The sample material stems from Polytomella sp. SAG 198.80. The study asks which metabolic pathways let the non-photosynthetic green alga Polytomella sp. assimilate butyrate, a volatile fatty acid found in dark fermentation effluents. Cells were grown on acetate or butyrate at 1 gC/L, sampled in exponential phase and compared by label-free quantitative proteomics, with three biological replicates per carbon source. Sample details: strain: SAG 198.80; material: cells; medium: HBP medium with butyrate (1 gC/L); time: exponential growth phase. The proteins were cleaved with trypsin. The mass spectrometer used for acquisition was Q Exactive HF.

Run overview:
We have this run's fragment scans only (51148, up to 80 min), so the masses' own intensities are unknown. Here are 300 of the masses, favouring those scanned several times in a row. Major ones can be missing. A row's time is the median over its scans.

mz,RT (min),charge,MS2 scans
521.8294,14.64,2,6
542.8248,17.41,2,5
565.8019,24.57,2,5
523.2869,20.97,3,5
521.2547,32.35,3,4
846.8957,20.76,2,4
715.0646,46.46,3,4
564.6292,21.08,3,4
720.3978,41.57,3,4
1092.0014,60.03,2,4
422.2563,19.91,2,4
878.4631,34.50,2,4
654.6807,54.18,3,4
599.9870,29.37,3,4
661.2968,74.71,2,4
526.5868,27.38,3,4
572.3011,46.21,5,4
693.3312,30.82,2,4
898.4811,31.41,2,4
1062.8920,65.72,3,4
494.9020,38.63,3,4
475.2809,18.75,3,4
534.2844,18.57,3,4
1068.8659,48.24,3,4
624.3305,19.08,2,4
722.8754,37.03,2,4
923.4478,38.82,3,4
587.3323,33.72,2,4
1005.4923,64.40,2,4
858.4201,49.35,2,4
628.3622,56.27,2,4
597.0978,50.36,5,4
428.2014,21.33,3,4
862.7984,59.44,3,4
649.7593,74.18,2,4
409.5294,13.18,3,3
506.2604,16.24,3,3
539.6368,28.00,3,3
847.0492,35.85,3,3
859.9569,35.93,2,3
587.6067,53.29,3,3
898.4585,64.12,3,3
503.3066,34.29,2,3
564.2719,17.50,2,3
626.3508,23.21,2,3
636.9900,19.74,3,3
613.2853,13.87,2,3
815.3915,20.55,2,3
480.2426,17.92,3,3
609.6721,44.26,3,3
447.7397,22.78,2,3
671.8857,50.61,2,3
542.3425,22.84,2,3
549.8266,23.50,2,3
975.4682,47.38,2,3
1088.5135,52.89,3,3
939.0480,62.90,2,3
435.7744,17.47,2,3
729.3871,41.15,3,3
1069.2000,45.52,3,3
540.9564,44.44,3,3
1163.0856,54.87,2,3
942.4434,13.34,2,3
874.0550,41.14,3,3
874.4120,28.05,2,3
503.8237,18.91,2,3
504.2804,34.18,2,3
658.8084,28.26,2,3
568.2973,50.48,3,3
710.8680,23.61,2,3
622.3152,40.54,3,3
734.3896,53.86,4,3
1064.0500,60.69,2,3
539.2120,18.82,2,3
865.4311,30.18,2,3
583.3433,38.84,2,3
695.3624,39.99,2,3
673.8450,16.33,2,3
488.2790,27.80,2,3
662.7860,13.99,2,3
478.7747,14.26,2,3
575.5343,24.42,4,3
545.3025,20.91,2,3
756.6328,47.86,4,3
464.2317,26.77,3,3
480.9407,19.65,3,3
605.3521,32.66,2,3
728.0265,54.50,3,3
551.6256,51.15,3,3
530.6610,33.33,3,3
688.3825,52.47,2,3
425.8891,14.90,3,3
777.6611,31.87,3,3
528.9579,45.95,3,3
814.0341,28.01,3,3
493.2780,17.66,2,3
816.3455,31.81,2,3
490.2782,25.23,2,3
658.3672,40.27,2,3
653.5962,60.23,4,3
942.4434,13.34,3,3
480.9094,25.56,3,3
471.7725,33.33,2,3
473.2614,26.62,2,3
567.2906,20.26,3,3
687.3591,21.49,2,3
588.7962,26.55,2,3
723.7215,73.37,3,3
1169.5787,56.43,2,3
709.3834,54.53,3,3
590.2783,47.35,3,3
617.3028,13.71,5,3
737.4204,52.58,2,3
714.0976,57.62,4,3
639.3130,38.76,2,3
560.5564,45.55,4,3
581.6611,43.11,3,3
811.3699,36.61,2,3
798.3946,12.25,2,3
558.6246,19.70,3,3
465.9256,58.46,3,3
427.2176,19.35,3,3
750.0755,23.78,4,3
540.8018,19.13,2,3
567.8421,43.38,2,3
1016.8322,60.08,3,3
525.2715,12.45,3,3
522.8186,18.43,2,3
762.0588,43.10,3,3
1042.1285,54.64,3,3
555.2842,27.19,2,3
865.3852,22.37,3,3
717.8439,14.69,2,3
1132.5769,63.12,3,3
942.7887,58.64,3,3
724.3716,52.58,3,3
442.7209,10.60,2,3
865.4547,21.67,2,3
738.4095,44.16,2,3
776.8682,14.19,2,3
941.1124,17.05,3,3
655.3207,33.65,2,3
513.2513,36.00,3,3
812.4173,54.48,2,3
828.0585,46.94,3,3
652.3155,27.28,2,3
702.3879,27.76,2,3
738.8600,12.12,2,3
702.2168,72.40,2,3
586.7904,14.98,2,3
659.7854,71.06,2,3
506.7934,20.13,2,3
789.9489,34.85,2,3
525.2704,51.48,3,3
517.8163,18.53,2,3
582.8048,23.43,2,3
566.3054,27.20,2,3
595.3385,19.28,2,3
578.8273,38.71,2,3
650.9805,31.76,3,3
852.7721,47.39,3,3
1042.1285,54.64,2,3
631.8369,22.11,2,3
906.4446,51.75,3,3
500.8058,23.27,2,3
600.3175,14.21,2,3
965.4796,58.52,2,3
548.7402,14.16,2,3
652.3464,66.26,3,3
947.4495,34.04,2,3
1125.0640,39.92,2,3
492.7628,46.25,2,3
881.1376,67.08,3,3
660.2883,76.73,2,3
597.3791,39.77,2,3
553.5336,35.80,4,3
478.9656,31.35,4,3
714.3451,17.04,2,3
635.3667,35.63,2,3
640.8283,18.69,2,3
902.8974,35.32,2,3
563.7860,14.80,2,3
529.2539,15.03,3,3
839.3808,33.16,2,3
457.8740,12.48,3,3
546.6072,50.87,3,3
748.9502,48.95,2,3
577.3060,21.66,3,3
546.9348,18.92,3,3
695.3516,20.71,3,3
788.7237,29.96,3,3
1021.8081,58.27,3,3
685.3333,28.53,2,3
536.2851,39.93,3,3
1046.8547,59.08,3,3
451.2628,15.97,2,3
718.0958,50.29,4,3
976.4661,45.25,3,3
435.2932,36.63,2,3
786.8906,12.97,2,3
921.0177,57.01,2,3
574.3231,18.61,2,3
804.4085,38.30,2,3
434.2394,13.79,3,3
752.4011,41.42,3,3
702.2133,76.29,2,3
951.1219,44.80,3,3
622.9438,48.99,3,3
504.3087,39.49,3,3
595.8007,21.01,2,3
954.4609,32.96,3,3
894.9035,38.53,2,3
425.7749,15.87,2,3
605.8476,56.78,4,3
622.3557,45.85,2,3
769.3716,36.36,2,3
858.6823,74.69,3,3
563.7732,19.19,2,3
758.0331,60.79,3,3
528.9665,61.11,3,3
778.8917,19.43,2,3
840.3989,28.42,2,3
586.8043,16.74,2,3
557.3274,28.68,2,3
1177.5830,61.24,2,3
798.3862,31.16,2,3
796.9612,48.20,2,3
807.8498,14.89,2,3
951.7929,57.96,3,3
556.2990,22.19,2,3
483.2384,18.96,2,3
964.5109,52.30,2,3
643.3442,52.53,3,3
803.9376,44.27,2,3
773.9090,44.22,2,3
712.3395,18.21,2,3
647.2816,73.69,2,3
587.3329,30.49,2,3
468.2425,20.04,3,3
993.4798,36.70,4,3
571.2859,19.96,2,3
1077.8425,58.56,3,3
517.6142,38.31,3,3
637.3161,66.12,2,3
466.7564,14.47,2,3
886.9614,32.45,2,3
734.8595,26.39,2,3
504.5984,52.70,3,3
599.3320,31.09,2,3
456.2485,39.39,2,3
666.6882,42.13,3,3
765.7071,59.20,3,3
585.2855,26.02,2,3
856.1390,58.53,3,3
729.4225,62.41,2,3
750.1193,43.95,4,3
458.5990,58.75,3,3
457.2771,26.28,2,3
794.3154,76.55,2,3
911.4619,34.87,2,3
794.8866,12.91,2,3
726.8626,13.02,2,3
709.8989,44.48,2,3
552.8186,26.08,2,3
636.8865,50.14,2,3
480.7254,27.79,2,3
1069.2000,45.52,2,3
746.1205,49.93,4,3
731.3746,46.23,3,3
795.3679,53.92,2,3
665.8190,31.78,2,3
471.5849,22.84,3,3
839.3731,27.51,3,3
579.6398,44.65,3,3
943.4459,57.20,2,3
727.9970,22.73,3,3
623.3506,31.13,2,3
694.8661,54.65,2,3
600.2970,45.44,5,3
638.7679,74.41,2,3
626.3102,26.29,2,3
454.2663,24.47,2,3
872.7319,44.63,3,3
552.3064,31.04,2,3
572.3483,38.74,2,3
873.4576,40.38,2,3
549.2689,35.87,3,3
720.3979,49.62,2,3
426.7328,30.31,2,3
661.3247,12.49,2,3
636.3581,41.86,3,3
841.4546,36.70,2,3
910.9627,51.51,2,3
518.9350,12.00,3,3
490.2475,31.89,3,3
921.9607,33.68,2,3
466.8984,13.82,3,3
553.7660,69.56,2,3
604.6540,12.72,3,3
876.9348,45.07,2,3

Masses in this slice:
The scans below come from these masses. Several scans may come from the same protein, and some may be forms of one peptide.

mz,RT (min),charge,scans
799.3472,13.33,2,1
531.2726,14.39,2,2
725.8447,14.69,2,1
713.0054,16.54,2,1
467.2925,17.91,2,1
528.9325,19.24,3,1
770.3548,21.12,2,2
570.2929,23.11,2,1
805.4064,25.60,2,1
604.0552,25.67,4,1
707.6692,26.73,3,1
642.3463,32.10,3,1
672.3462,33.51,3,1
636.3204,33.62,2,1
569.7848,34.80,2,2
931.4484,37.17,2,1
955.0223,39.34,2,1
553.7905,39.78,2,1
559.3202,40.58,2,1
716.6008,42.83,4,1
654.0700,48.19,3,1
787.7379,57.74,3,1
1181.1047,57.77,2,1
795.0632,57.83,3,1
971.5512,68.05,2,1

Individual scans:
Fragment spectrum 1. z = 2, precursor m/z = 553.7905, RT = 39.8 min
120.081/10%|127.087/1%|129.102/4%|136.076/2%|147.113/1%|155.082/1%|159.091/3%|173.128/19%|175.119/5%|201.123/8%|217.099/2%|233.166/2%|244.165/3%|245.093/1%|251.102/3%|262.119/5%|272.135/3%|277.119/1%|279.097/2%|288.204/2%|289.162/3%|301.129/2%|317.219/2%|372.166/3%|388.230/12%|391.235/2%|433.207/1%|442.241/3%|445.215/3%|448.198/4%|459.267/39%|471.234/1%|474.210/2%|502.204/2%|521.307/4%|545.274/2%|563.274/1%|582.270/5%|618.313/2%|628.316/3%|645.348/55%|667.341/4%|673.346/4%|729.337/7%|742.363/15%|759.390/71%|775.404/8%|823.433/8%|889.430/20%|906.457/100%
Peak annotations: 906.457 is y_7; 759.390 is y_6; 645.348 is y_5; 459.267 is y_4; 889.430 is y_7-NH3; 173.128 is a_2; 742.363 is y_6-NH3; 388.230 is y_3; 120.081 is imm(F); 201.123 is b_2; 262.119 is internal-FN; 175.119 is y_1; 448.198 is internal-FNW; 272.135 is y_2-NH3; 628.316 is y_5-NH3; 289.162 is y_2; 372.166 is internal-NWA; 159.091 is imm(W); 442.241 is y_4-NH3; 301.129 is internal-NW; 545.274 is p-NH3^2; 471.234 is internal-NWAV
Sequence: SLFNWAVNR [very strong]
Source protein: Long-chain-fatty-acid--CoA ligase (PPAR00522_LOCUS1212, A0A7S0UJY6, Polytomella parva)

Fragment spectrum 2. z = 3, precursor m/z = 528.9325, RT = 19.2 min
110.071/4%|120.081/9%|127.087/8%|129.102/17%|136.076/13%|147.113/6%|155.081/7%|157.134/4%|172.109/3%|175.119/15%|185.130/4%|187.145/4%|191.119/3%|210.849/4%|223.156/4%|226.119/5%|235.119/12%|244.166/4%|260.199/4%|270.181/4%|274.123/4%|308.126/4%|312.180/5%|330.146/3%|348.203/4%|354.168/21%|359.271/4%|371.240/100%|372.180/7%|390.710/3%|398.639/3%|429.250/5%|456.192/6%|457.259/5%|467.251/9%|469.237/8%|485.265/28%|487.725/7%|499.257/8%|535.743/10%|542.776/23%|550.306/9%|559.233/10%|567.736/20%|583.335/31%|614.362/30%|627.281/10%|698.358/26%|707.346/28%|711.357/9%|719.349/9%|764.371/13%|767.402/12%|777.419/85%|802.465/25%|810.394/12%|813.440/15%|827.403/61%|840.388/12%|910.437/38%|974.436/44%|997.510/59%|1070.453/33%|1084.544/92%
Peak annotations: 371.240 is y_3; 1084.544 is y_9; 777.419 is y_6; 997.510 is y_8; 614.362 is y_5; 707.346 is y_12-NH3^2; 542.776 is y_9^2; 175.119 is y_1; 136.076 is imm(Y); 627.281 is b_7-H2O; 120.081 is imm(F); 499.257 is y_8^2; 127.087 is a_2; 469.237 is y_4-NH3; 155.081 is b_2; 226.119 is internal-PQ; 308.126 is internal-SGY
Sequence: GPQAFSGYYKDPVR [very strong]
Source protein: Long-chain-fatty-acid--CoA ligase (PPAR00522_LOCUS1212, A0A7S0UJY6, Polytomella parva)
Apparently also in the isolation window: GVIALC(+57.02)M(+15.99)EDGTLHR [z=3] - 270.181 is b_3; 312.180 is y_2; 583.335 is y_5; 698.358 is y_6; 827.403 is y_7; 974.436 is y_8

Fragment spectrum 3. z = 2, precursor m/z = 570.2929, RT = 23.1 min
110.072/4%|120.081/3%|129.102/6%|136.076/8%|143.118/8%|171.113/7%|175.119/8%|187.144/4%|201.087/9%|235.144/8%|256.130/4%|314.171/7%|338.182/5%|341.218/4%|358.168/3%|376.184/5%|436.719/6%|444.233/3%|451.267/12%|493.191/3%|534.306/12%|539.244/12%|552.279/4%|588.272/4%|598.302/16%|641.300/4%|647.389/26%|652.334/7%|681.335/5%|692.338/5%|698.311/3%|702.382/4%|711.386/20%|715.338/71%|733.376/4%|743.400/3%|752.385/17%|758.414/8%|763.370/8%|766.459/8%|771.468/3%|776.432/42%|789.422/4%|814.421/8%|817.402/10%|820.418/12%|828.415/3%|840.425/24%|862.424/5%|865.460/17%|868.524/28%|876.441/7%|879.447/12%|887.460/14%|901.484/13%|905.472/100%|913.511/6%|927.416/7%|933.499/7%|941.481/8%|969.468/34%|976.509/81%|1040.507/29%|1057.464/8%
Peak annotations: 905.472 is y_7-CH4SO; 976.509 is y_8-CH4SO; 776.432 is y_6-CH4SO; 969.468 is y_7; 1040.507 is y_8; 647.389 is y_5-CH4SO; 840.425 is y_6; 711.386 is y_5; 598.302 is y_4; 451.267 is y_3; 534.306 is y_4-CH4SO; 136.076 is imm(Y); 143.118 is a_2; 175.119 is y_1; 171.113 is b_2; 338.182 is y_2
Sequence: VAEELM(+15.99)LYR [very strong]
Source protein: Long-chain-fatty-acid--CoA ligase (PPAR00522_LOCUS1212, A0A7S0UJY6, Polytomella parva)

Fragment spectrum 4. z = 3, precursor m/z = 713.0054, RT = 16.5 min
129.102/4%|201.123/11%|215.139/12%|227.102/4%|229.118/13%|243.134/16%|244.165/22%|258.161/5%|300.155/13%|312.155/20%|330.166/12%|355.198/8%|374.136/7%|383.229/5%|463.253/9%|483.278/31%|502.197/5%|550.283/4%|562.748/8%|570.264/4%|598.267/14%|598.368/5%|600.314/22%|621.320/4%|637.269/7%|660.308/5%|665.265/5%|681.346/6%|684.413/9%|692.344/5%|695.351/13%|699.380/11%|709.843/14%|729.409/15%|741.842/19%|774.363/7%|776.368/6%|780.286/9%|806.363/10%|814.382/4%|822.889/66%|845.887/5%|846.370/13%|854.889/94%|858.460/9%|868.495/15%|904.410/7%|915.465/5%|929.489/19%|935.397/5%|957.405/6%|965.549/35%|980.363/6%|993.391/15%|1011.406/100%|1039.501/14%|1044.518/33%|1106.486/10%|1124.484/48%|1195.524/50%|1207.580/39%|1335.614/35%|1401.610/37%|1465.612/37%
Peak annotations: 854.889 is y_14^2; 822.889 is y_14-CH4SO^2; 1207.580 is y_10; 1044.518 is y_9; 244.165 is y_2; 312.155 is b_3-H2O; 929.489 is y_8; 741.842 is y_12^2; 243.134 is b_2; 729.409 is y_6; 709.843 is y_12-CH4SO^2; 846.370 is y_14-NH3^2; 330.166 is b_3; 215.139 is a_2; 806.363 is y_13^2; 858.460 is y_7; 780.286 is internal-PEM(+15.99)QYD; 355.198 is y_3-H2O; 774.363 is y_13-CH4SO^2; 374.136 is internal-PEM(+15.99); 845.887 is y_14-H2O^2; 502.197 is internal-PEM(+15.99)Q; 129.102 is y_1-H2O
Sequence: LESVPEM(+15.99)QYDAEKEVEPK [very strong]
Source protein: Long-chain-fatty-acid--CoA ligase (PPAR00522_LOCUS1212, A0A7S0UJY6, Polytomella parva)

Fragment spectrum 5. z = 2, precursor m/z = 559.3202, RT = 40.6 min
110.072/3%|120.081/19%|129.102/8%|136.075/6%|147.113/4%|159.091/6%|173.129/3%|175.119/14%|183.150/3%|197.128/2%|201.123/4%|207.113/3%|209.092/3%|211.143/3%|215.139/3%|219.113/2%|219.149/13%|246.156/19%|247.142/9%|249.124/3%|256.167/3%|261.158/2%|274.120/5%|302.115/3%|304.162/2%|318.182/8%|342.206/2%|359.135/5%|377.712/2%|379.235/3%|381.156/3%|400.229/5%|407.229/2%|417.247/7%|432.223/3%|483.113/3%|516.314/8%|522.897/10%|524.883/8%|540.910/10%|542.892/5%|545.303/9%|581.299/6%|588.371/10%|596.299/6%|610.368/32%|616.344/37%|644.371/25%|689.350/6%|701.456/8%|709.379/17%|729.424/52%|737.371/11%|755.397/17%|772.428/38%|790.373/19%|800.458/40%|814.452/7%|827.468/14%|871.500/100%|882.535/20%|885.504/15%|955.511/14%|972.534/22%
Peak annotations: 871.500 is y_9; 729.424 is y_7; 800.458 is y_8; 616.344 is y_6; 644.371 is b_7; 120.081 is imm(F); 246.156 is y_2; 175.119 is y_1; 219.149 is a_2; 545.303 is y_5; 247.142 is b_2; 318.182 is b_3; 256.167 is internal-AAL; 219.113 is internal-FA
Sequence: VFAALAALDAR [very strong]
Source protein: type I protein arginine methyltransferase (PPAR00522_LOCUS18483, A0A7S0VD07, Polytomella parva)

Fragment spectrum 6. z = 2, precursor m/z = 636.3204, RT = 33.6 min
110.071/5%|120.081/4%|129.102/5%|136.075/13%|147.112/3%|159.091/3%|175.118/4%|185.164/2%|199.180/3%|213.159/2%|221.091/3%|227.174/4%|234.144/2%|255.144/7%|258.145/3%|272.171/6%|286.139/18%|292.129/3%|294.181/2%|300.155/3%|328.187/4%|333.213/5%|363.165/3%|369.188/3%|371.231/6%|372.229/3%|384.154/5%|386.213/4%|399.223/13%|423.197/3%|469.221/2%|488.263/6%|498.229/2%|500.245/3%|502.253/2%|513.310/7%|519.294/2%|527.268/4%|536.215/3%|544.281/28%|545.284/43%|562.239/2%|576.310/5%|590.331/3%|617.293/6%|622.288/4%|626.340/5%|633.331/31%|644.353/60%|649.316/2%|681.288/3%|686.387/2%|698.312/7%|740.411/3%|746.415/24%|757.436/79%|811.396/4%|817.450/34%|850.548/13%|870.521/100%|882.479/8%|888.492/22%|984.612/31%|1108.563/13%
Peak annotations: 817.450 is y_8; 633.331 is y_6; 746.415 is y_7; 888.492 is y_9; 136.075 is imm(Y); 1108.563 is y_11; 129.102 is y_1-H2O; 333.213 is y_3; 384.154 is b_3; 576.310 is y_5; 147.112 is y_1; 221.091 is b_2; 292.129 is internal-GYA; 363.165 is internal-GYAA; 159.091 is imm(W); 519.294 is y_4
Sequence: YGYAAIGGWSVK [strong]
Source protein: Small ribosomal subunit protein bS18c (PPAR00522_LOCUS5990, A0A7S0YAM9, Polytomella parva)

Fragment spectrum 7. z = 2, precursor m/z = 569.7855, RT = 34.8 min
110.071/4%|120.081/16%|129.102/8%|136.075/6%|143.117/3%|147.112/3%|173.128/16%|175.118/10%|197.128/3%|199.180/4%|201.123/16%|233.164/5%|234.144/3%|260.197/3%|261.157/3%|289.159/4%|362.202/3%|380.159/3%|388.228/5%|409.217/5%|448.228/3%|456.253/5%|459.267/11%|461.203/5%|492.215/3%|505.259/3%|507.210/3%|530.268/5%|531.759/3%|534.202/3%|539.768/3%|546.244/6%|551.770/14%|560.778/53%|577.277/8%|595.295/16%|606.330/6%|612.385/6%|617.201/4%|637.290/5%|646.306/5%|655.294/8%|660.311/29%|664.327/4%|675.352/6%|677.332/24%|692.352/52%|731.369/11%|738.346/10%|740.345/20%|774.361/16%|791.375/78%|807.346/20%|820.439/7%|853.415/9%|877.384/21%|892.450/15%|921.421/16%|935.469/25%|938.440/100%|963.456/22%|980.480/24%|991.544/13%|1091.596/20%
Relative to scan 1, the neutral mass is about 31.99 Da heavier. The peaks in common include that scan's b_2, y_1, y_2, y_3 and y_4. Shifted by that mass: that scan's y_5 to 677.332, y_6 to 791.375, y_7 to 938.440.
Peak annotations: 938.440 is y_7; 791.375 is y_6; 560.778 is p-H2O^2; 660.311 is y_5-NH3; 677.332 is y_5; 201.123 is b_2; 173.128 is a_2; 921.421 is y_7-NH3; 120.081 is imm(F); 459.267 is y_4; 175.118 is y_1; 388.228 is y_3; 233.164 is internal-LF-CO; 289.159 is y_2; 261.157 is internal-LF
Sequence: SLFNW(+31.99)AVNR [strong]
Source protein: Long-chain-fatty-acid--CoA ligase (PPAR00522_LOCUS1212, A0A7S0UJY6, Polytomella parva)

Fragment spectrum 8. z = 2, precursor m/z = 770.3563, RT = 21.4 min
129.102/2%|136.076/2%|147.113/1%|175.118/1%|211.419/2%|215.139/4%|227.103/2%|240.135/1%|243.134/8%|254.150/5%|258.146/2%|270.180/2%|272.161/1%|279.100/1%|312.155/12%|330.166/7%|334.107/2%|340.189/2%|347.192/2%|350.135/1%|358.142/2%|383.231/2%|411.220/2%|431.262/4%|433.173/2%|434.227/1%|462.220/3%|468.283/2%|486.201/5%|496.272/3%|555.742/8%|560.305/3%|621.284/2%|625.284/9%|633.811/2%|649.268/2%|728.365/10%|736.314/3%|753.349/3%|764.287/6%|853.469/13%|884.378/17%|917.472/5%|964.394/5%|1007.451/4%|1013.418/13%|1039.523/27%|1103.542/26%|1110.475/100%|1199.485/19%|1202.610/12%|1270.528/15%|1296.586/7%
Peak annotations: 1110.475 is y_9; 884.378 is y_7; 1013.418 is y_8; 312.155 is b_3-H2O; 625.284 is y_5; 555.742 is y_9^2; 243.134 is b_2; 330.166 is b_3; 1296.586 is y_11; 764.287 is internal-PEMQYD; 486.201 is internal-PEMQ; 215.139 is a_2; 736.314 is y_6-NH3; 753.349 is y_6; 462.220 is y_4; 649.268 is internal-PEMQY; 129.102 is y_1-H2O; 258.146 is y_2-H2O; 136.076 is imm(Y); 227.103 is internal-PE; 358.142 is internal-PEM; 347.192 is y_3; 411.220 is b_4-H2O; 147.113 is y_1; 279.100 is internal-YD; 350.135 is internal-YDA
Sequence: LESVPEMQYDAEK as its M+1 isotope [very strong]
Source protein: Long-chain-fatty-acid--CoA ligase (PPAR00522_LOCUS1212, A0A7S0UJY6, Polytomella parva)

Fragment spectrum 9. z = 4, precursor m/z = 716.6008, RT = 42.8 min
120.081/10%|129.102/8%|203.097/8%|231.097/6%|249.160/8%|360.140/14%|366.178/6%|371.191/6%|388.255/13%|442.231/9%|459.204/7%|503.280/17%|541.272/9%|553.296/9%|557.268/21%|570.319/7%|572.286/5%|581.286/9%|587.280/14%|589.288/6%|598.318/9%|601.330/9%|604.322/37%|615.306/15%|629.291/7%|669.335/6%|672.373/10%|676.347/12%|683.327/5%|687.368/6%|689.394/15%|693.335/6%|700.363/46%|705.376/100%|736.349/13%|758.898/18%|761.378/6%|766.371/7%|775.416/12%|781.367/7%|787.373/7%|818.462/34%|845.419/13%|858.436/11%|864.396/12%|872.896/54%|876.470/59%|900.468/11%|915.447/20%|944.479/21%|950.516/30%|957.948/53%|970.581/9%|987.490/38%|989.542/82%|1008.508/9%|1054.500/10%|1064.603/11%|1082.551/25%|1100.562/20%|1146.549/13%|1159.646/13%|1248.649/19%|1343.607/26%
Peak annotations: 705.376 is y_7; 872.896 is b_15^2; 957.948 is b_17^2; 604.322 is y_6; 818.462 is y_8; 503.280 is y_5; 360.140 is b_3; 388.255 is y_4; 1146.549 is y_21^2; 736.349 is b_12^2; 120.081 is imm(F); 129.102 is y_1-H2O; 459.204 is b_4; 231.097 is b_2; 687.368 is y_7-H2O; 683.327 is b_6-H2O; 572.286 is b_5
Sequence: TEEVLEKDGWFHTGDIGMITTDGALK [strong]
Source protein: Long-chain-fatty-acid--CoA ligase (PPAR00522_LOCUS1212, A0A7S0UJY6, Polytomella parva)

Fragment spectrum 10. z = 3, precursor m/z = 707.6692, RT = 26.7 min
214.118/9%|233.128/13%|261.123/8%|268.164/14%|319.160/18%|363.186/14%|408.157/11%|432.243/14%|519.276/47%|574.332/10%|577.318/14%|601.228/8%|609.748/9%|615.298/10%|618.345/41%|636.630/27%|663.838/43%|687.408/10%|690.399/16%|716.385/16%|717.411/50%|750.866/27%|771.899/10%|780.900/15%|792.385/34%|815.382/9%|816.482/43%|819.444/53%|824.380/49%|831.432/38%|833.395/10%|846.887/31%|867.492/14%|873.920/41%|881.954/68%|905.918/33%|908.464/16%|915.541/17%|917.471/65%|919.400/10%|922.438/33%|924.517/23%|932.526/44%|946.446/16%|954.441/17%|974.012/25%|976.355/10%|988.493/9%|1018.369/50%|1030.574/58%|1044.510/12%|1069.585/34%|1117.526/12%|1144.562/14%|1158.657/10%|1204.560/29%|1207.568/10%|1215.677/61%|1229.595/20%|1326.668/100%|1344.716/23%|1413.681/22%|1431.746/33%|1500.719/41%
Compared with scan 4, this peptide measures about 16.01 Da lighter. Recurring here: scan 4's y_9 and y_10. Moved by the same mass, divided by the ion's charge: that scan's y_14^2 to 846.887.
Peak annotations: 846.887 is y_14^2; 1044.510 is y_9; 1207.568 is y_10
Sequence: LESVPEMQYDAEKEVEPK [weak]
Source protein: Long-chain-fatty-acid--CoA ligase (PPAR00522_LOCUS1212, A0A7S0UJY6, Polytomella parva), if the peptide is right

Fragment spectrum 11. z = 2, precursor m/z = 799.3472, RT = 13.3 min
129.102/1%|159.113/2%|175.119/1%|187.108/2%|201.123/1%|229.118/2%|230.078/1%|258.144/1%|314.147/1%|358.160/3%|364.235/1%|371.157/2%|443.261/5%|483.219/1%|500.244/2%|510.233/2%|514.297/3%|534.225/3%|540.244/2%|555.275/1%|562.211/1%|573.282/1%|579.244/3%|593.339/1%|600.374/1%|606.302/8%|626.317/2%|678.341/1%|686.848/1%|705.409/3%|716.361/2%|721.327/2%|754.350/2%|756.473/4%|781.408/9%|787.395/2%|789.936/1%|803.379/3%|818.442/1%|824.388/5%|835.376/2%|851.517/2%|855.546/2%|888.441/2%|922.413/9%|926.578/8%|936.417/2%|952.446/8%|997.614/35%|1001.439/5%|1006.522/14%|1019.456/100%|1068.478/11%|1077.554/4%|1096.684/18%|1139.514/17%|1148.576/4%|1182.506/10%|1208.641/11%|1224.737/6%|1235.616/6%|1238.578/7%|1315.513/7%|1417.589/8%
Peak annotations: 1019.456 is y_9; 1182.506 is y_10; 922.413 is y_8; 606.302 is y_5; 1001.439 is y_9-H2O; 579.244 is b_5; 159.113 is a_2; 187.108 is b_2; 721.327 is y_6; 835.376 is y_7; 510.233 is y_9^2; 175.119 is y_1; 562.211 is b_5-NH3
Sequence: SVDNYPSNDC(+57.02)LGTR [very strong]
Source protein: Long-chain-fatty-acid--CoA ligase (PPAR00522_LOCUS1212, A0A7S0UJY6, Polytomella parva)
Apparently also in the isolation window: SVANQVAAVRPDLKK [z=2] - 258.144 is b_3; 500.244 is b_5; 600.374 is y_5; 756.473 is y_6; 855.546 is y_7; 926.578 is y_8; 997.614 is y_9; 1096.684 is y_10; 1208.641 is b_12; 1224.737 is y_11

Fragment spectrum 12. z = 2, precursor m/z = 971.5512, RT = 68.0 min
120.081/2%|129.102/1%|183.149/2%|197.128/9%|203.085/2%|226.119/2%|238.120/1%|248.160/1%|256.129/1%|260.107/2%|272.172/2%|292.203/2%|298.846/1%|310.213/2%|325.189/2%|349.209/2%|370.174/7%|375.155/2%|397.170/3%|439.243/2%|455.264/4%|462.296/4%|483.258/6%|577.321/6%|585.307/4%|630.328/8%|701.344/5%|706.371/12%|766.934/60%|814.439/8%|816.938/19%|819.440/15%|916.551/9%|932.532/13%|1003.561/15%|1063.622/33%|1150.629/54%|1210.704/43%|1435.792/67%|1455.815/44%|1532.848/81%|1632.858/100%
Peak annotations: 1632.858 is y_15; 1150.629 is y_10; 816.938 is y_15^2; 1003.561 is y_9; 819.440 is y_7; 932.532 is y_8; 706.371 is y_6; 197.128 is b_2; 630.328 is internal-PASNIF; 370.174 is internal-PASN; 577.321 is y_5; 483.258 is internal-PASNI; 462.296 is y_4; 310.213 is b_3; 349.209 is y_3; 292.203 is b_3-H2O; 120.081 is imm(F); 256.129 is internal-PAS; 248.160 is y_2; 129.102 is y_1-H2O; 238.120 is internal-PAS-H2O
Sequence: VPIPASNIFAILEDLTTK [very strong]
Source protein: 6-phosphogluconolactonase (PPAR00522_LOCUS5963, A0A7S0UUJ4, Polytomella parva)

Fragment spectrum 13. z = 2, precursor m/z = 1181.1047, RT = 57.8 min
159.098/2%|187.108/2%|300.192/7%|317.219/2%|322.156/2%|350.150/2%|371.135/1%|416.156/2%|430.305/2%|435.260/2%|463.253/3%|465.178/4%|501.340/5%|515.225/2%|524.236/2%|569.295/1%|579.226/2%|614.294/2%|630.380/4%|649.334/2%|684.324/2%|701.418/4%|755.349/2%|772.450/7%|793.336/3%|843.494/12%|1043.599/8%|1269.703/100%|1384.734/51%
Peak annotations: 1269.703 is y_13; 1384.734 is y_14; 843.494 is y_9; 1043.599 is y_11; 300.192 is b_3; 772.450 is y_8; 501.340 is y_5; 701.418 is y_7; 465.178 is internal-YWD; 630.380 is y_6; 463.253 is b_4; 350.150 is internal-YW; 430.305 is y_4; 649.334 is b_5; 435.260 is a_4; 416.156 is internal-WDN; 515.225 is internal-WDNV; 187.108 is b_2; 317.219 is y_3; 322.156 is internal-YW-CO; 569.295 is internal-PESIAA
Sequence: SVIYWDNVDPESIAAAEALGIK [very strong]
Source protein: Long-chain-fatty-acid--CoA ligase (PPAR00522_LOCUS1212, A0A7S0UJY6, Polytomella parva)

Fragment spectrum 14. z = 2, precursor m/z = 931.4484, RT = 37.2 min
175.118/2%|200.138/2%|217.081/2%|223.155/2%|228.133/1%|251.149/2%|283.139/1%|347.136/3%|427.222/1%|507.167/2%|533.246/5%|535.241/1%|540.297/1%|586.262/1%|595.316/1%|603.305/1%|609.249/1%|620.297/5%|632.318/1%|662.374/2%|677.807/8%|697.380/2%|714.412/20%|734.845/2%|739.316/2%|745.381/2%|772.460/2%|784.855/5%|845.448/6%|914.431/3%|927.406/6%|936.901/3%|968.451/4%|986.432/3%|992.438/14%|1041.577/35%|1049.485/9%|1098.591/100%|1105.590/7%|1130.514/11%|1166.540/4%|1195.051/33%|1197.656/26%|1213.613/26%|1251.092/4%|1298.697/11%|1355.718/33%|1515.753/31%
Peak annotations: 1098.591 is y_10; 1041.577 is y_9; 1355.718 is y_13; 1515.753 is y_14; 1197.656 is y_11; 714.412 is y_6; 1298.697 is y_12; 845.448 is y_7; 347.136 is b_3; 217.081 is internal-SE; 507.167 is b_4; 697.380 is y_6-NH3; 175.118 is y_1; 540.297 is internal-PLSEL; 283.139 is b_3-CH4SO
Sequence: M(+15.99)AQC(+57.02)GTVGPVMPLSELR [very strong]
Source protein: Long-chain-fatty-acid--CoA ligase (PPAR00522_LOCUS1212, A0A7S0UJY6, Polytomella parva)

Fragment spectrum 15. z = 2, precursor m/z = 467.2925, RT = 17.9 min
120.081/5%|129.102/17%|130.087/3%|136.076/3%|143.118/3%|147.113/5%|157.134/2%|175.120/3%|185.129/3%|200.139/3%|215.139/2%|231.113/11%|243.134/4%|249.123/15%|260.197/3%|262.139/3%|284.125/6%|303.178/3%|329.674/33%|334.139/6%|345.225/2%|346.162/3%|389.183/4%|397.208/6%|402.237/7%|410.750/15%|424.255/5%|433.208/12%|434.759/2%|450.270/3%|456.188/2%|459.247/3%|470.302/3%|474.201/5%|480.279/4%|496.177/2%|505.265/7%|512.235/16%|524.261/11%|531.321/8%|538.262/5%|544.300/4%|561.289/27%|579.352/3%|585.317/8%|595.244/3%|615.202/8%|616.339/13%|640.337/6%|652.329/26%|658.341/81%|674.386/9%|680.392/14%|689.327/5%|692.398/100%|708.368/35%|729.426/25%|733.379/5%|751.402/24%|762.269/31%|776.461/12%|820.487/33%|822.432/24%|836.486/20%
Peak annotations: 692.398 is y_6; 820.487 is y_7; 129.102 is y_1-H2O; 410.750 is y_7^2; 433.208 is internal-GFEV; 674.386 is b_6; 402.237 is y_7-NH3^2; 334.139 is internal-GFE; 120.081 is imm(F); 147.113 is y_1; 260.197 is y_2; 130.087 is y_1-NH3; 470.302 is y_4-H2O
Sequence: LKGFEVIK [strong]
Source protein: Long-chain-fatty-acid--CoA ligase (PPAR00522_LOCUS1212, A0A7S0UJY6, Polytomella parva)

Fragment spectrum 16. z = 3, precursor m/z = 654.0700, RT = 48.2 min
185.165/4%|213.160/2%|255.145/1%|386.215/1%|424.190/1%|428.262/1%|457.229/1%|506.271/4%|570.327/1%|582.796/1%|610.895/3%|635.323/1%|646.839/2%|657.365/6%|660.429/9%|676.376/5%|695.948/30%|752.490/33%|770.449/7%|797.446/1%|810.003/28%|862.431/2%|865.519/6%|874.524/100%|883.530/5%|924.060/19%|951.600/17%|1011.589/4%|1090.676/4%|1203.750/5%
Peak annotations: 874.524 is y_16^2; 752.490 is y_14^2; 695.948 is y_13^2; 810.003 is y_15^2; 924.060 is y_17^2; 951.600 is y_9; 660.429 is y_12^2; 865.519 is y_16-H2O^2; 1203.750 is y_11-NH3; 185.165 is a_2; 1090.676 is y_10-NH3; 610.895 is y_11^2; 213.160 is b_2; 457.229 is b_4; 428.262 is y_4; 255.145 is y_2-NH3
Sequence: LVEDIAVLRPTVLIGVPR [very strong]
Source protein: Long-chain-fatty-acid--CoA ligase (PPAR00522_LOCUS1212, A0A7S0UJY6, Polytomella parva)

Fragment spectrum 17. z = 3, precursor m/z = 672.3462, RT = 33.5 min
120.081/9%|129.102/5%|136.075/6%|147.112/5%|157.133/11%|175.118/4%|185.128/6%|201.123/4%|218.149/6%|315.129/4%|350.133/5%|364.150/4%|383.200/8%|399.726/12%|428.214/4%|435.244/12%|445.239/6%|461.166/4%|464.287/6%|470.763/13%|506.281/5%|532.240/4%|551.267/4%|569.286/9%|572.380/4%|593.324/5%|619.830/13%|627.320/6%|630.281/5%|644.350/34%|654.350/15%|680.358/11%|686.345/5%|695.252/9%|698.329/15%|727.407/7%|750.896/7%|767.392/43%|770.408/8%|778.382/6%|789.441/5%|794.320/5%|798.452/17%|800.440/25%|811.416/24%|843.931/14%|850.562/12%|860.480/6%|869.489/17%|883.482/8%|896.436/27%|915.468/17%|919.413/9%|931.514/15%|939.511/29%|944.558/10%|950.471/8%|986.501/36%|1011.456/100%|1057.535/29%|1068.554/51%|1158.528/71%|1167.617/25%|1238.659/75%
Peak annotations: 1238.659 is y_11; 1068.554 is y_9; 767.392 is b_14^2; 939.511 is y_8; 1167.617 is y_10; 811.416 is y_7; 698.329 is y_6; 843.931 is y_15^2; 619.830 is y_11^2; 569.286 is y_5; 750.896 is y_13^2; 136.075 is imm(Y); 218.149 is y_2; 129.102 is y_1-H2O; 350.133 is internal-GEY; 147.112 is y_1; 201.123 is b_2; 315.129 is internal-QGE
Sequence: LSQGEYVAVEKLESTYAK [very strong]
Source protein: Long-chain-fatty-acid--CoA ligase (PPAR00522_LOCUS1212, A0A7S0UJY6, Polytomella parva)

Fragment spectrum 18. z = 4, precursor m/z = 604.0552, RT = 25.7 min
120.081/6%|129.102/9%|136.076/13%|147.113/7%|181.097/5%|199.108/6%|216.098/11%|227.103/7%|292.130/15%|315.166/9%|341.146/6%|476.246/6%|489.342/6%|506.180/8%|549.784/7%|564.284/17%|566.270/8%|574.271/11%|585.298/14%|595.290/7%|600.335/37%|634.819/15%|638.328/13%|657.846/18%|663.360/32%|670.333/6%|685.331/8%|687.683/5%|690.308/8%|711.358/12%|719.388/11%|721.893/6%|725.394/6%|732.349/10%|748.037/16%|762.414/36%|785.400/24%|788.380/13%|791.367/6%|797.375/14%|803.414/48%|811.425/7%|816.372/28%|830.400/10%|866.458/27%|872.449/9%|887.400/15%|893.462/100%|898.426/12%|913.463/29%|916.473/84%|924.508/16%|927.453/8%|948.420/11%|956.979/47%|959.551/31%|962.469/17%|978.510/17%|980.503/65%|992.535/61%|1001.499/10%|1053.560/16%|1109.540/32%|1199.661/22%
Against scan 2, this peptide measures about 828.42 Da heavier. Shifted by that mass, divided by the ion's charge: that scan's y_3 to 1199.661 (y_10 here), y_8^2 to 913.463 (y_15^2 here), y_9^2 to 956.979 (y_16^2 here).
Peak annotations: 803.414 is y_13^2; 956.979 is y_16^2; 600.335 is y_10^2; 913.463 is y_15^2; 1199.661 is y_10; 657.846 is y_11^2; 292.130 is internal-FSG; 638.328 is y_16^3; 136.076 is imm(Y); 830.400 is y_7-NH3; 129.102 is y_1-H2O; 147.113 is y_1; 120.081 is imm(F); 721.893 is y_12^2
Sequence: GPQAFSGYYKDPVRTEEVLEK [strong]
Source protein: Long-chain-fatty-acid--CoA ligase (PPAR00522_LOCUS1212, A0A7S0UJY6, Polytomella parva)

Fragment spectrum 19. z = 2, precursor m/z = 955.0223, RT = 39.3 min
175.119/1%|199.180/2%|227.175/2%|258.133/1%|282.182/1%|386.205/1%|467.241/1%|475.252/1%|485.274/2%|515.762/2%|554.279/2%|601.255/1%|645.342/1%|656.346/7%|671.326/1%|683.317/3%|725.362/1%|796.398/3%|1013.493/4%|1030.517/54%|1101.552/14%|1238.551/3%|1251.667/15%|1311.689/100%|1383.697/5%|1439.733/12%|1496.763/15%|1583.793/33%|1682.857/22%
Peak annotations: 1311.689 is y_11; 1030.517 is y_8; 1583.793 is y_15; 1682.857 is y_16; 1496.763 is y_14; 1101.552 is y_9; 1439.733 is y_13; 656.346 is y_11^2; 1013.493 is y_8-NH3; 683.317 is y_5; 796.398 is y_6; 227.175 is b_2; 554.279 is y_4; 199.180 is a_2; 725.362 is internal-PHIETF; 282.182 is internal-APL; 175.119 is y_1
Sequence: IIVSGGAPLAPHIETFMR [very strong]
Source protein: Long-chain-fatty-acid--CoA ligase (PPAR00522_LOCUS1212, A0A7S0UJY6, Polytomella parva)

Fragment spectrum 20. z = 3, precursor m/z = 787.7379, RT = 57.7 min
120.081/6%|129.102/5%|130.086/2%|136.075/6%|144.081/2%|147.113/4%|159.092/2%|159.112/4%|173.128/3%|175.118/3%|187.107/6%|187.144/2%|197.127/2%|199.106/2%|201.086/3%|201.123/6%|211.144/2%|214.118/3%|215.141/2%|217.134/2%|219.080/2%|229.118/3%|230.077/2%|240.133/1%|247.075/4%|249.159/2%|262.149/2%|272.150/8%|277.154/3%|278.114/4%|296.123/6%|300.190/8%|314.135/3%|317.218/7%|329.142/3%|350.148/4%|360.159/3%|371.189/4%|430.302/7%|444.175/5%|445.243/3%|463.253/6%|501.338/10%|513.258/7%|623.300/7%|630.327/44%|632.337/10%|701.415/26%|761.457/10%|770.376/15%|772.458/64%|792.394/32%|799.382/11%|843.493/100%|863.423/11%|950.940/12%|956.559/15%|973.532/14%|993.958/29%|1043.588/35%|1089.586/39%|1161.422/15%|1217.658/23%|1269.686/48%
Same neutral mass as scan 13, in a different charge state and at about the same time. Shared peaks include scan 13's b_4, y_3, y_4, y_5, y_7, y_8, y_9 and y_13.
Peak annotations: 843.493 is y_9; 772.458 is y_8; 1269.686 is y_13; 701.415 is y_7; 501.338 is y_5; 300.190 is b_3; 430.302 is y_4; 317.218 is y_3; 136.075 is imm(Y); 187.107 is b_2; 463.253 is b_4; 296.123 is internal-PES-H2O; 201.123 is internal-SI; 444.175 is internal-DNVD; 129.102 is y_1-H2O; 350.148 is internal-YW; 159.112 is y_3^2; 371.189 is internal-EALG; 147.113 is y_1; 445.243 is b_4-H2O; 314.135 is internal-PES; 201.086 is internal-AE; 214.118 is internal-NV; 173.128 is internal-SI-CO; 277.154 is internal-IY; 249.159 is internal-IY-CO; 159.092 is imm(W); 230.077 is internal-DN; 130.086 is y_1-NH3
Sequence: SVIYWDNVDPESIAAAEALGIK [very strong]
Source protein: Long-chain-fatty-acid--CoA ligase (PPAR00522_LOCUS1212, A0A7S0UJY6, Polytomella parva)

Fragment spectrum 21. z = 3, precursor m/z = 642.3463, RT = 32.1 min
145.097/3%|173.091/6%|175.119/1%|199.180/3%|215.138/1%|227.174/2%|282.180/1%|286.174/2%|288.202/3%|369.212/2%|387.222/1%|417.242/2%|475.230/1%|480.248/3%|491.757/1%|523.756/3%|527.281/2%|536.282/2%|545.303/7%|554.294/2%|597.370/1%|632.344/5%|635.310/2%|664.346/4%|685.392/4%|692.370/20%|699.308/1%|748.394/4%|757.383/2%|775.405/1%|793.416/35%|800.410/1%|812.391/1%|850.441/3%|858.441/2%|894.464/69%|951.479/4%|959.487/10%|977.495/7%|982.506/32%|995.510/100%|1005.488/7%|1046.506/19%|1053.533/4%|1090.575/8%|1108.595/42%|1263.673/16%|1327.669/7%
Against scan 19, the neutral mass is about 15.99 Da heavier. Shared peaks include scan 19's b_2 and y_1. Shifted by that mass, divided by the ion's charge: scan 19's y_5 to 699.308, y_6 to 812.391, y_8 to 1046.506, y_11 to 1327.669, y_11^2 to 664.346.
Peak annotations: 982.506 is y_8-CH4SO; 1046.506 is y_8; 1263.673 is y_11-CH4SO; 1327.669 is y_11; 632.344 is y_11-CH4SO^2; 664.346 is y_11^2; 748.394 is y_6-CH4SO; 199.180 is a_2; 523.756 is y_8^2; 227.174 is b_2; 635.310 is y_5-CH4SO; 475.230 is y_7^2; 699.308 is y_5; 491.757 is y_8-CH4SO^2; 175.119 is y_1; 812.391 is y_6; 800.410 is y_15^2
Sequence: IIVSGGAPLAPHIETFM(+15.99)R [strong]
Source protein: Long-chain-fatty-acid--CoA ligase (PPAR00522_LOCUS1212, A0A7S0UJY6, Polytomella parva)

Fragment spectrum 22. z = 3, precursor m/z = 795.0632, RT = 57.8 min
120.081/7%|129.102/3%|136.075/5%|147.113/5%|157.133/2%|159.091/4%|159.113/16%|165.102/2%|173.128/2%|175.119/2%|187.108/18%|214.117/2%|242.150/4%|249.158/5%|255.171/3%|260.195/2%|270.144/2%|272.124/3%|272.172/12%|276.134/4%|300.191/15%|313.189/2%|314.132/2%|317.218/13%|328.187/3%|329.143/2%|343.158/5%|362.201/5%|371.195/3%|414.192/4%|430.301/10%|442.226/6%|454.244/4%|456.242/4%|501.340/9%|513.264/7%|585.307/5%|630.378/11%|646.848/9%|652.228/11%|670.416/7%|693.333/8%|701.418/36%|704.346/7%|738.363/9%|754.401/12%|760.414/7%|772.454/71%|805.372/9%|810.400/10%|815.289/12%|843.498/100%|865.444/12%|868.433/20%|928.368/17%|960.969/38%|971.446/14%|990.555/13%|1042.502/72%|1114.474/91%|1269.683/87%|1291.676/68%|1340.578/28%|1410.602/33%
Against scan 13, the neutral mass is about 21.97 Da heavier. Recurring here: that scan's b_3, y_3, y_4, y_5, y_6, y_7, y_8 and y_9.
Peak annotations: 843.498 is y_9; 1114.474 is b_9; 1042.502 is y_19^2; 772.454 is y_8; 960.969 is y_18^2; 701.418 is y_7; 1340.578 is b_11; 187.108 is b_2; 159.113 is y_3^2; 300.191 is b_3; 317.218 is y_3; 630.378 is y_6; 430.301 is y_4; 501.340 is y_5; 147.113 is y_1; 136.075 is imm(Y); 343.158 is internal-AAAE; 159.091 is imm(W); 242.150 is internal-ALG; 129.102 is y_1-H2O; 272.124 is internal-AAE; 371.195 is internal-EALG; 329.143 is internal-DNV; 314.132 is internal-PES; 214.117 is internal-NV; 260.195 is y_2
Sequence: SVIYWDNVDPESIAAAEALGIK with a sodium ion in place of a proton (+21.982 Da) (unlocalised) [strong]
Source protein: Long-chain-fatty-acid--CoA ligase (PPAR00522_LOCUS1212, A0A7S0UJY6, Polytomella parva)

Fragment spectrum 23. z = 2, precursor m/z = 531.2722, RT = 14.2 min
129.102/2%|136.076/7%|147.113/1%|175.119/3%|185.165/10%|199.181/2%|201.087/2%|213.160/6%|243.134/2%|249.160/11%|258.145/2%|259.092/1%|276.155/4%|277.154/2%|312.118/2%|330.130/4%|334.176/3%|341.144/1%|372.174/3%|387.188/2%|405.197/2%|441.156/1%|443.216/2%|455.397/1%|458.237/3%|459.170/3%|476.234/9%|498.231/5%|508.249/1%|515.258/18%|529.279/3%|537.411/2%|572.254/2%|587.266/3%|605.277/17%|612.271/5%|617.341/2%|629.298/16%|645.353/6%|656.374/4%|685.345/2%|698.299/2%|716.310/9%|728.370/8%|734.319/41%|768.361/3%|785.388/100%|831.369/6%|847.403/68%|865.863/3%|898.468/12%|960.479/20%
Peak annotations: 785.388 is y_7; 515.258 is y_4; 629.298 is y_5; 898.468 is y_8; 249.160 is a_2; 728.370 is y_6; 136.076 is imm(Y); 498.231 is y_4-NH3; 612.271 is y_5-NH3; 175.119 is y_1; 768.361 is y_7-NH3; 334.176 is b_3; 529.279 is b_5-H2O; 277.154 is b_2; 341.144 is internal-PQD
Sequence: YLGVNPQDR [very strong]
Source protein: Long-chain-fatty-acid--CoA ligase (PPAR00522_LOCUS1212, A0A7S0UJY6, Polytomella parva)

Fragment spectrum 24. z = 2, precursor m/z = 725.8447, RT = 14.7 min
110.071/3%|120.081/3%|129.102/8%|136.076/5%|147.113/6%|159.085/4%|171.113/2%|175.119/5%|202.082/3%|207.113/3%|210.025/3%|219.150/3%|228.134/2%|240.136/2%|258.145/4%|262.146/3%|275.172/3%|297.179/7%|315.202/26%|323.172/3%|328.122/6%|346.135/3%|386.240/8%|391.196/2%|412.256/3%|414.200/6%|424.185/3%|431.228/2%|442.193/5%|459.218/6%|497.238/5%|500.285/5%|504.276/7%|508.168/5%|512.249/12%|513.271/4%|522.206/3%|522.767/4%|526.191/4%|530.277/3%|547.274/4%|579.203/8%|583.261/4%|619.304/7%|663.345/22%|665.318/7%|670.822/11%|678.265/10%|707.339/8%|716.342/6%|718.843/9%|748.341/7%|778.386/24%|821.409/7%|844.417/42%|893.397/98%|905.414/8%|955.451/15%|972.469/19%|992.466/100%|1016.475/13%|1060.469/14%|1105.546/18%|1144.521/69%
Peak annotations: 992.466 is y_9; 893.397 is y_8; 315.202 is y_3; 663.345 is y_6; 1105.546 is y_10; 129.102 is y_1-H2O; 386.240 is y_4; 147.113 is y_1; 459.218 is b_5; 328.122 is b_4-H2O; 500.285 is y_5; 442.193 is b_5-NH3; 508.168 is internal-DDYN; 136.076 is imm(Y); 202.082 is internal-SN; 346.135 is b_4; 228.134 is internal-NL; 240.136 is internal-APA
Sequence: GSSNLVDDYNAPAK [very strong]
Source protein: Uncharacterized protein (PPAR00522_LOCUS1428, A0A7S0UK66, Polytomella parva)

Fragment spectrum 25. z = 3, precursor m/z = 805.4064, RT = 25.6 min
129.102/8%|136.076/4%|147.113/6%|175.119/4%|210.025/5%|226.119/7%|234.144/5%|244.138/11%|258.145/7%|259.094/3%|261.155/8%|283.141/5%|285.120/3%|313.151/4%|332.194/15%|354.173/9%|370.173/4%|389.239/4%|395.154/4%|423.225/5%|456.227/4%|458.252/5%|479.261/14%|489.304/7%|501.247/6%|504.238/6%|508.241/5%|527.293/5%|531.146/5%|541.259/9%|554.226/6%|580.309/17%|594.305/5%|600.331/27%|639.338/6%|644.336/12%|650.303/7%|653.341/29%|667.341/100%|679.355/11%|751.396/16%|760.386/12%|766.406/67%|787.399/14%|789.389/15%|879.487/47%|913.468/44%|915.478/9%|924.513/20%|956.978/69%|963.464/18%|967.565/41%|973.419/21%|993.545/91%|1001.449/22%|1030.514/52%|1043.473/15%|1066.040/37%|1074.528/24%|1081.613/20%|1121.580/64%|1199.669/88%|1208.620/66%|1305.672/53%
Peak annotations: 1199.669 is y_10; 956.978 is y_16^2; 1030.514 is y_17^2; 913.468 is y_15^2; 1066.040 is y_18^2; 600.331 is y_10^2; 963.464 is b_17^2; 541.259 is b_10-H2O^2; 354.173 is b_4; 129.102 is y_1-H2O; 258.145 is y_2-H2O; 501.247 is b_5; 147.113 is y_1; 283.141 is b_3; 136.076 is imm(Y); 389.239 is y_3
Sequence: GPQAFSGYYKDPVRTEEVLEK as its M+1 isotope [strong]
Source protein: Long-chain-fatty-acid--CoA ligase (PPAR00522_LOCUS1212, A0A7S0UJY6, Polytomella parva)

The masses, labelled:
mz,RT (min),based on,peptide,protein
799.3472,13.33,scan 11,SVDNYPSNDC(+57.02)LGTR,Long-chain-fatty-acid--CoA ligase (A0A7S0UJY6)
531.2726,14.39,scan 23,YLGVNPQDR,Long-chain-fatty-acid--CoA ligase (A0A7S0UJY6)
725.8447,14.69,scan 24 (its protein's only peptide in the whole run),GSSNLVDDYNAPAK,Uncharacterized protein (A0A7S0UK66) (rests on one peptide)
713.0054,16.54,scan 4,LESVPEM(+15.99)QYDAEKEVEPK,Long-chain-fatty-acid--CoA ligase (A0A7S0UJY6)
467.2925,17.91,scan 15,LKGFEVIK,Long-chain-fatty-acid--CoA ligase (A0A7S0UJY6)
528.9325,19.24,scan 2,GPQAFSGYYKDPVR,Long-chain-fatty-acid--CoA ligase (A0A7S0UJY6)
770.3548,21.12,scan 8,LESVPEMQYDAEK as its M+1 isotope,Long-chain-fatty-acid--CoA ligase (A0A7S0UJY6)
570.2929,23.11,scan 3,VAEELM(+15.99)LYR,Long-chain-fatty-acid--CoA ligase (A0A7S0UJY6)
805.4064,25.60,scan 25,GPQAFSGYYKDPVRTEEVLEK as its M+1 isotope,Long-chain-fatty-acid--CoA ligase (A0A7S0UJY6)
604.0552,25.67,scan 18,GPQAFSGYYKDPVRTEEVLEK,Long-chain-fatty-acid--CoA ligase (A0A7S0UJY6)
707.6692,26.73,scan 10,LESVPEMQYDAEKEVEPK (uncertain),"Long-chain-fatty-acid--CoA ligase (A0A7S0UJY6), if the peptide is right"
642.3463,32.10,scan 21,IIVSGGAPLAPHIETFM(+15.99)R,Long-chain-fatty-acid--CoA ligase (A0A7S0UJY6)
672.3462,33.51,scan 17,LSQGEYVAVEKLESTYAK,Long-chain-fatty-acid--CoA ligase (A0A7S0UJY6)
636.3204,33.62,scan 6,YGYAAIGGWSVK,Small ribosomal subunit protein bS18c (A0A7S0YAM9)
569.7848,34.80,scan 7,SLFNW(+31.99)AVNR,Long-chain-fatty-acid--CoA ligase (A0A7S0UJY6)
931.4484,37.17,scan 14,M(+15.99)AQC(+57.02)GTVGPVMPLSELR,Long-chain-fatty-acid--CoA ligase (A0A7S0UJY6)
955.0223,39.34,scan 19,IIVSGGAPLAPHIETFMR,Long-chain-fatty-acid--CoA ligase (A0A7S0UJY6)
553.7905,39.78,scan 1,SLFNWAVNR,Long-chain-fatty-acid--CoA ligase (A0A7S0UJY6)
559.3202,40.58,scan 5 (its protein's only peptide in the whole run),VFAALAALDAR,type I protein arginine methyltransferase (A0A7S0VD07) (rests on one peptide)
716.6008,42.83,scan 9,TEEVLEKDGWFHTGDIGMITTDGALK,Long-chain-fatty-acid--CoA ligase (A0A7S0UJY6)
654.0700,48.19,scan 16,LVEDIAVLRPTVLIGVPR,Long-chain-fatty-acid--CoA ligase (A0A7S0UJY6)
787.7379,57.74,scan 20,SVIYWDNVDPESIAAAEALGIK,Long-chain-fatty-acid--CoA ligase (A0A7S0UJY6)
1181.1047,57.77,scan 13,SVIYWDNVDPESIAAAEALGIK,Long-chain-fatty-acid--CoA ligase (A0A7S0UJY6)
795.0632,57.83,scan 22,SVIYWDNVDPESIAAAEALGIK + a sodium ion in place of a proton (+21.982 Da) (site open),Long-chain-fatty-acid--CoA ligase (A0A7S0UJY6)
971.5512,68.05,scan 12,VPIPASNIFAILEDLTTK,6-phosphogluconolactonase (A0A7S0UUJ4)

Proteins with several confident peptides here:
- Scans 1, 2, 3, 4, 7, 8, 9, 11, 13, 14, 15, 16, 17, 18, 19, 20, 21, 22, 23 and 25: 15 peptides of Long-chain-fatty-acid--CoA ligase (PPAR00522_LOCUS1212, A0A7S0UJY6, Polytomella parva). These scans cover residues 54-67, 99-107, 178-199, 285-293, 307-324, 346-354, 390-407, 435-469, 476-515, 526-543 and 612-619 of its 667 residues. Scan 10 may belong here too.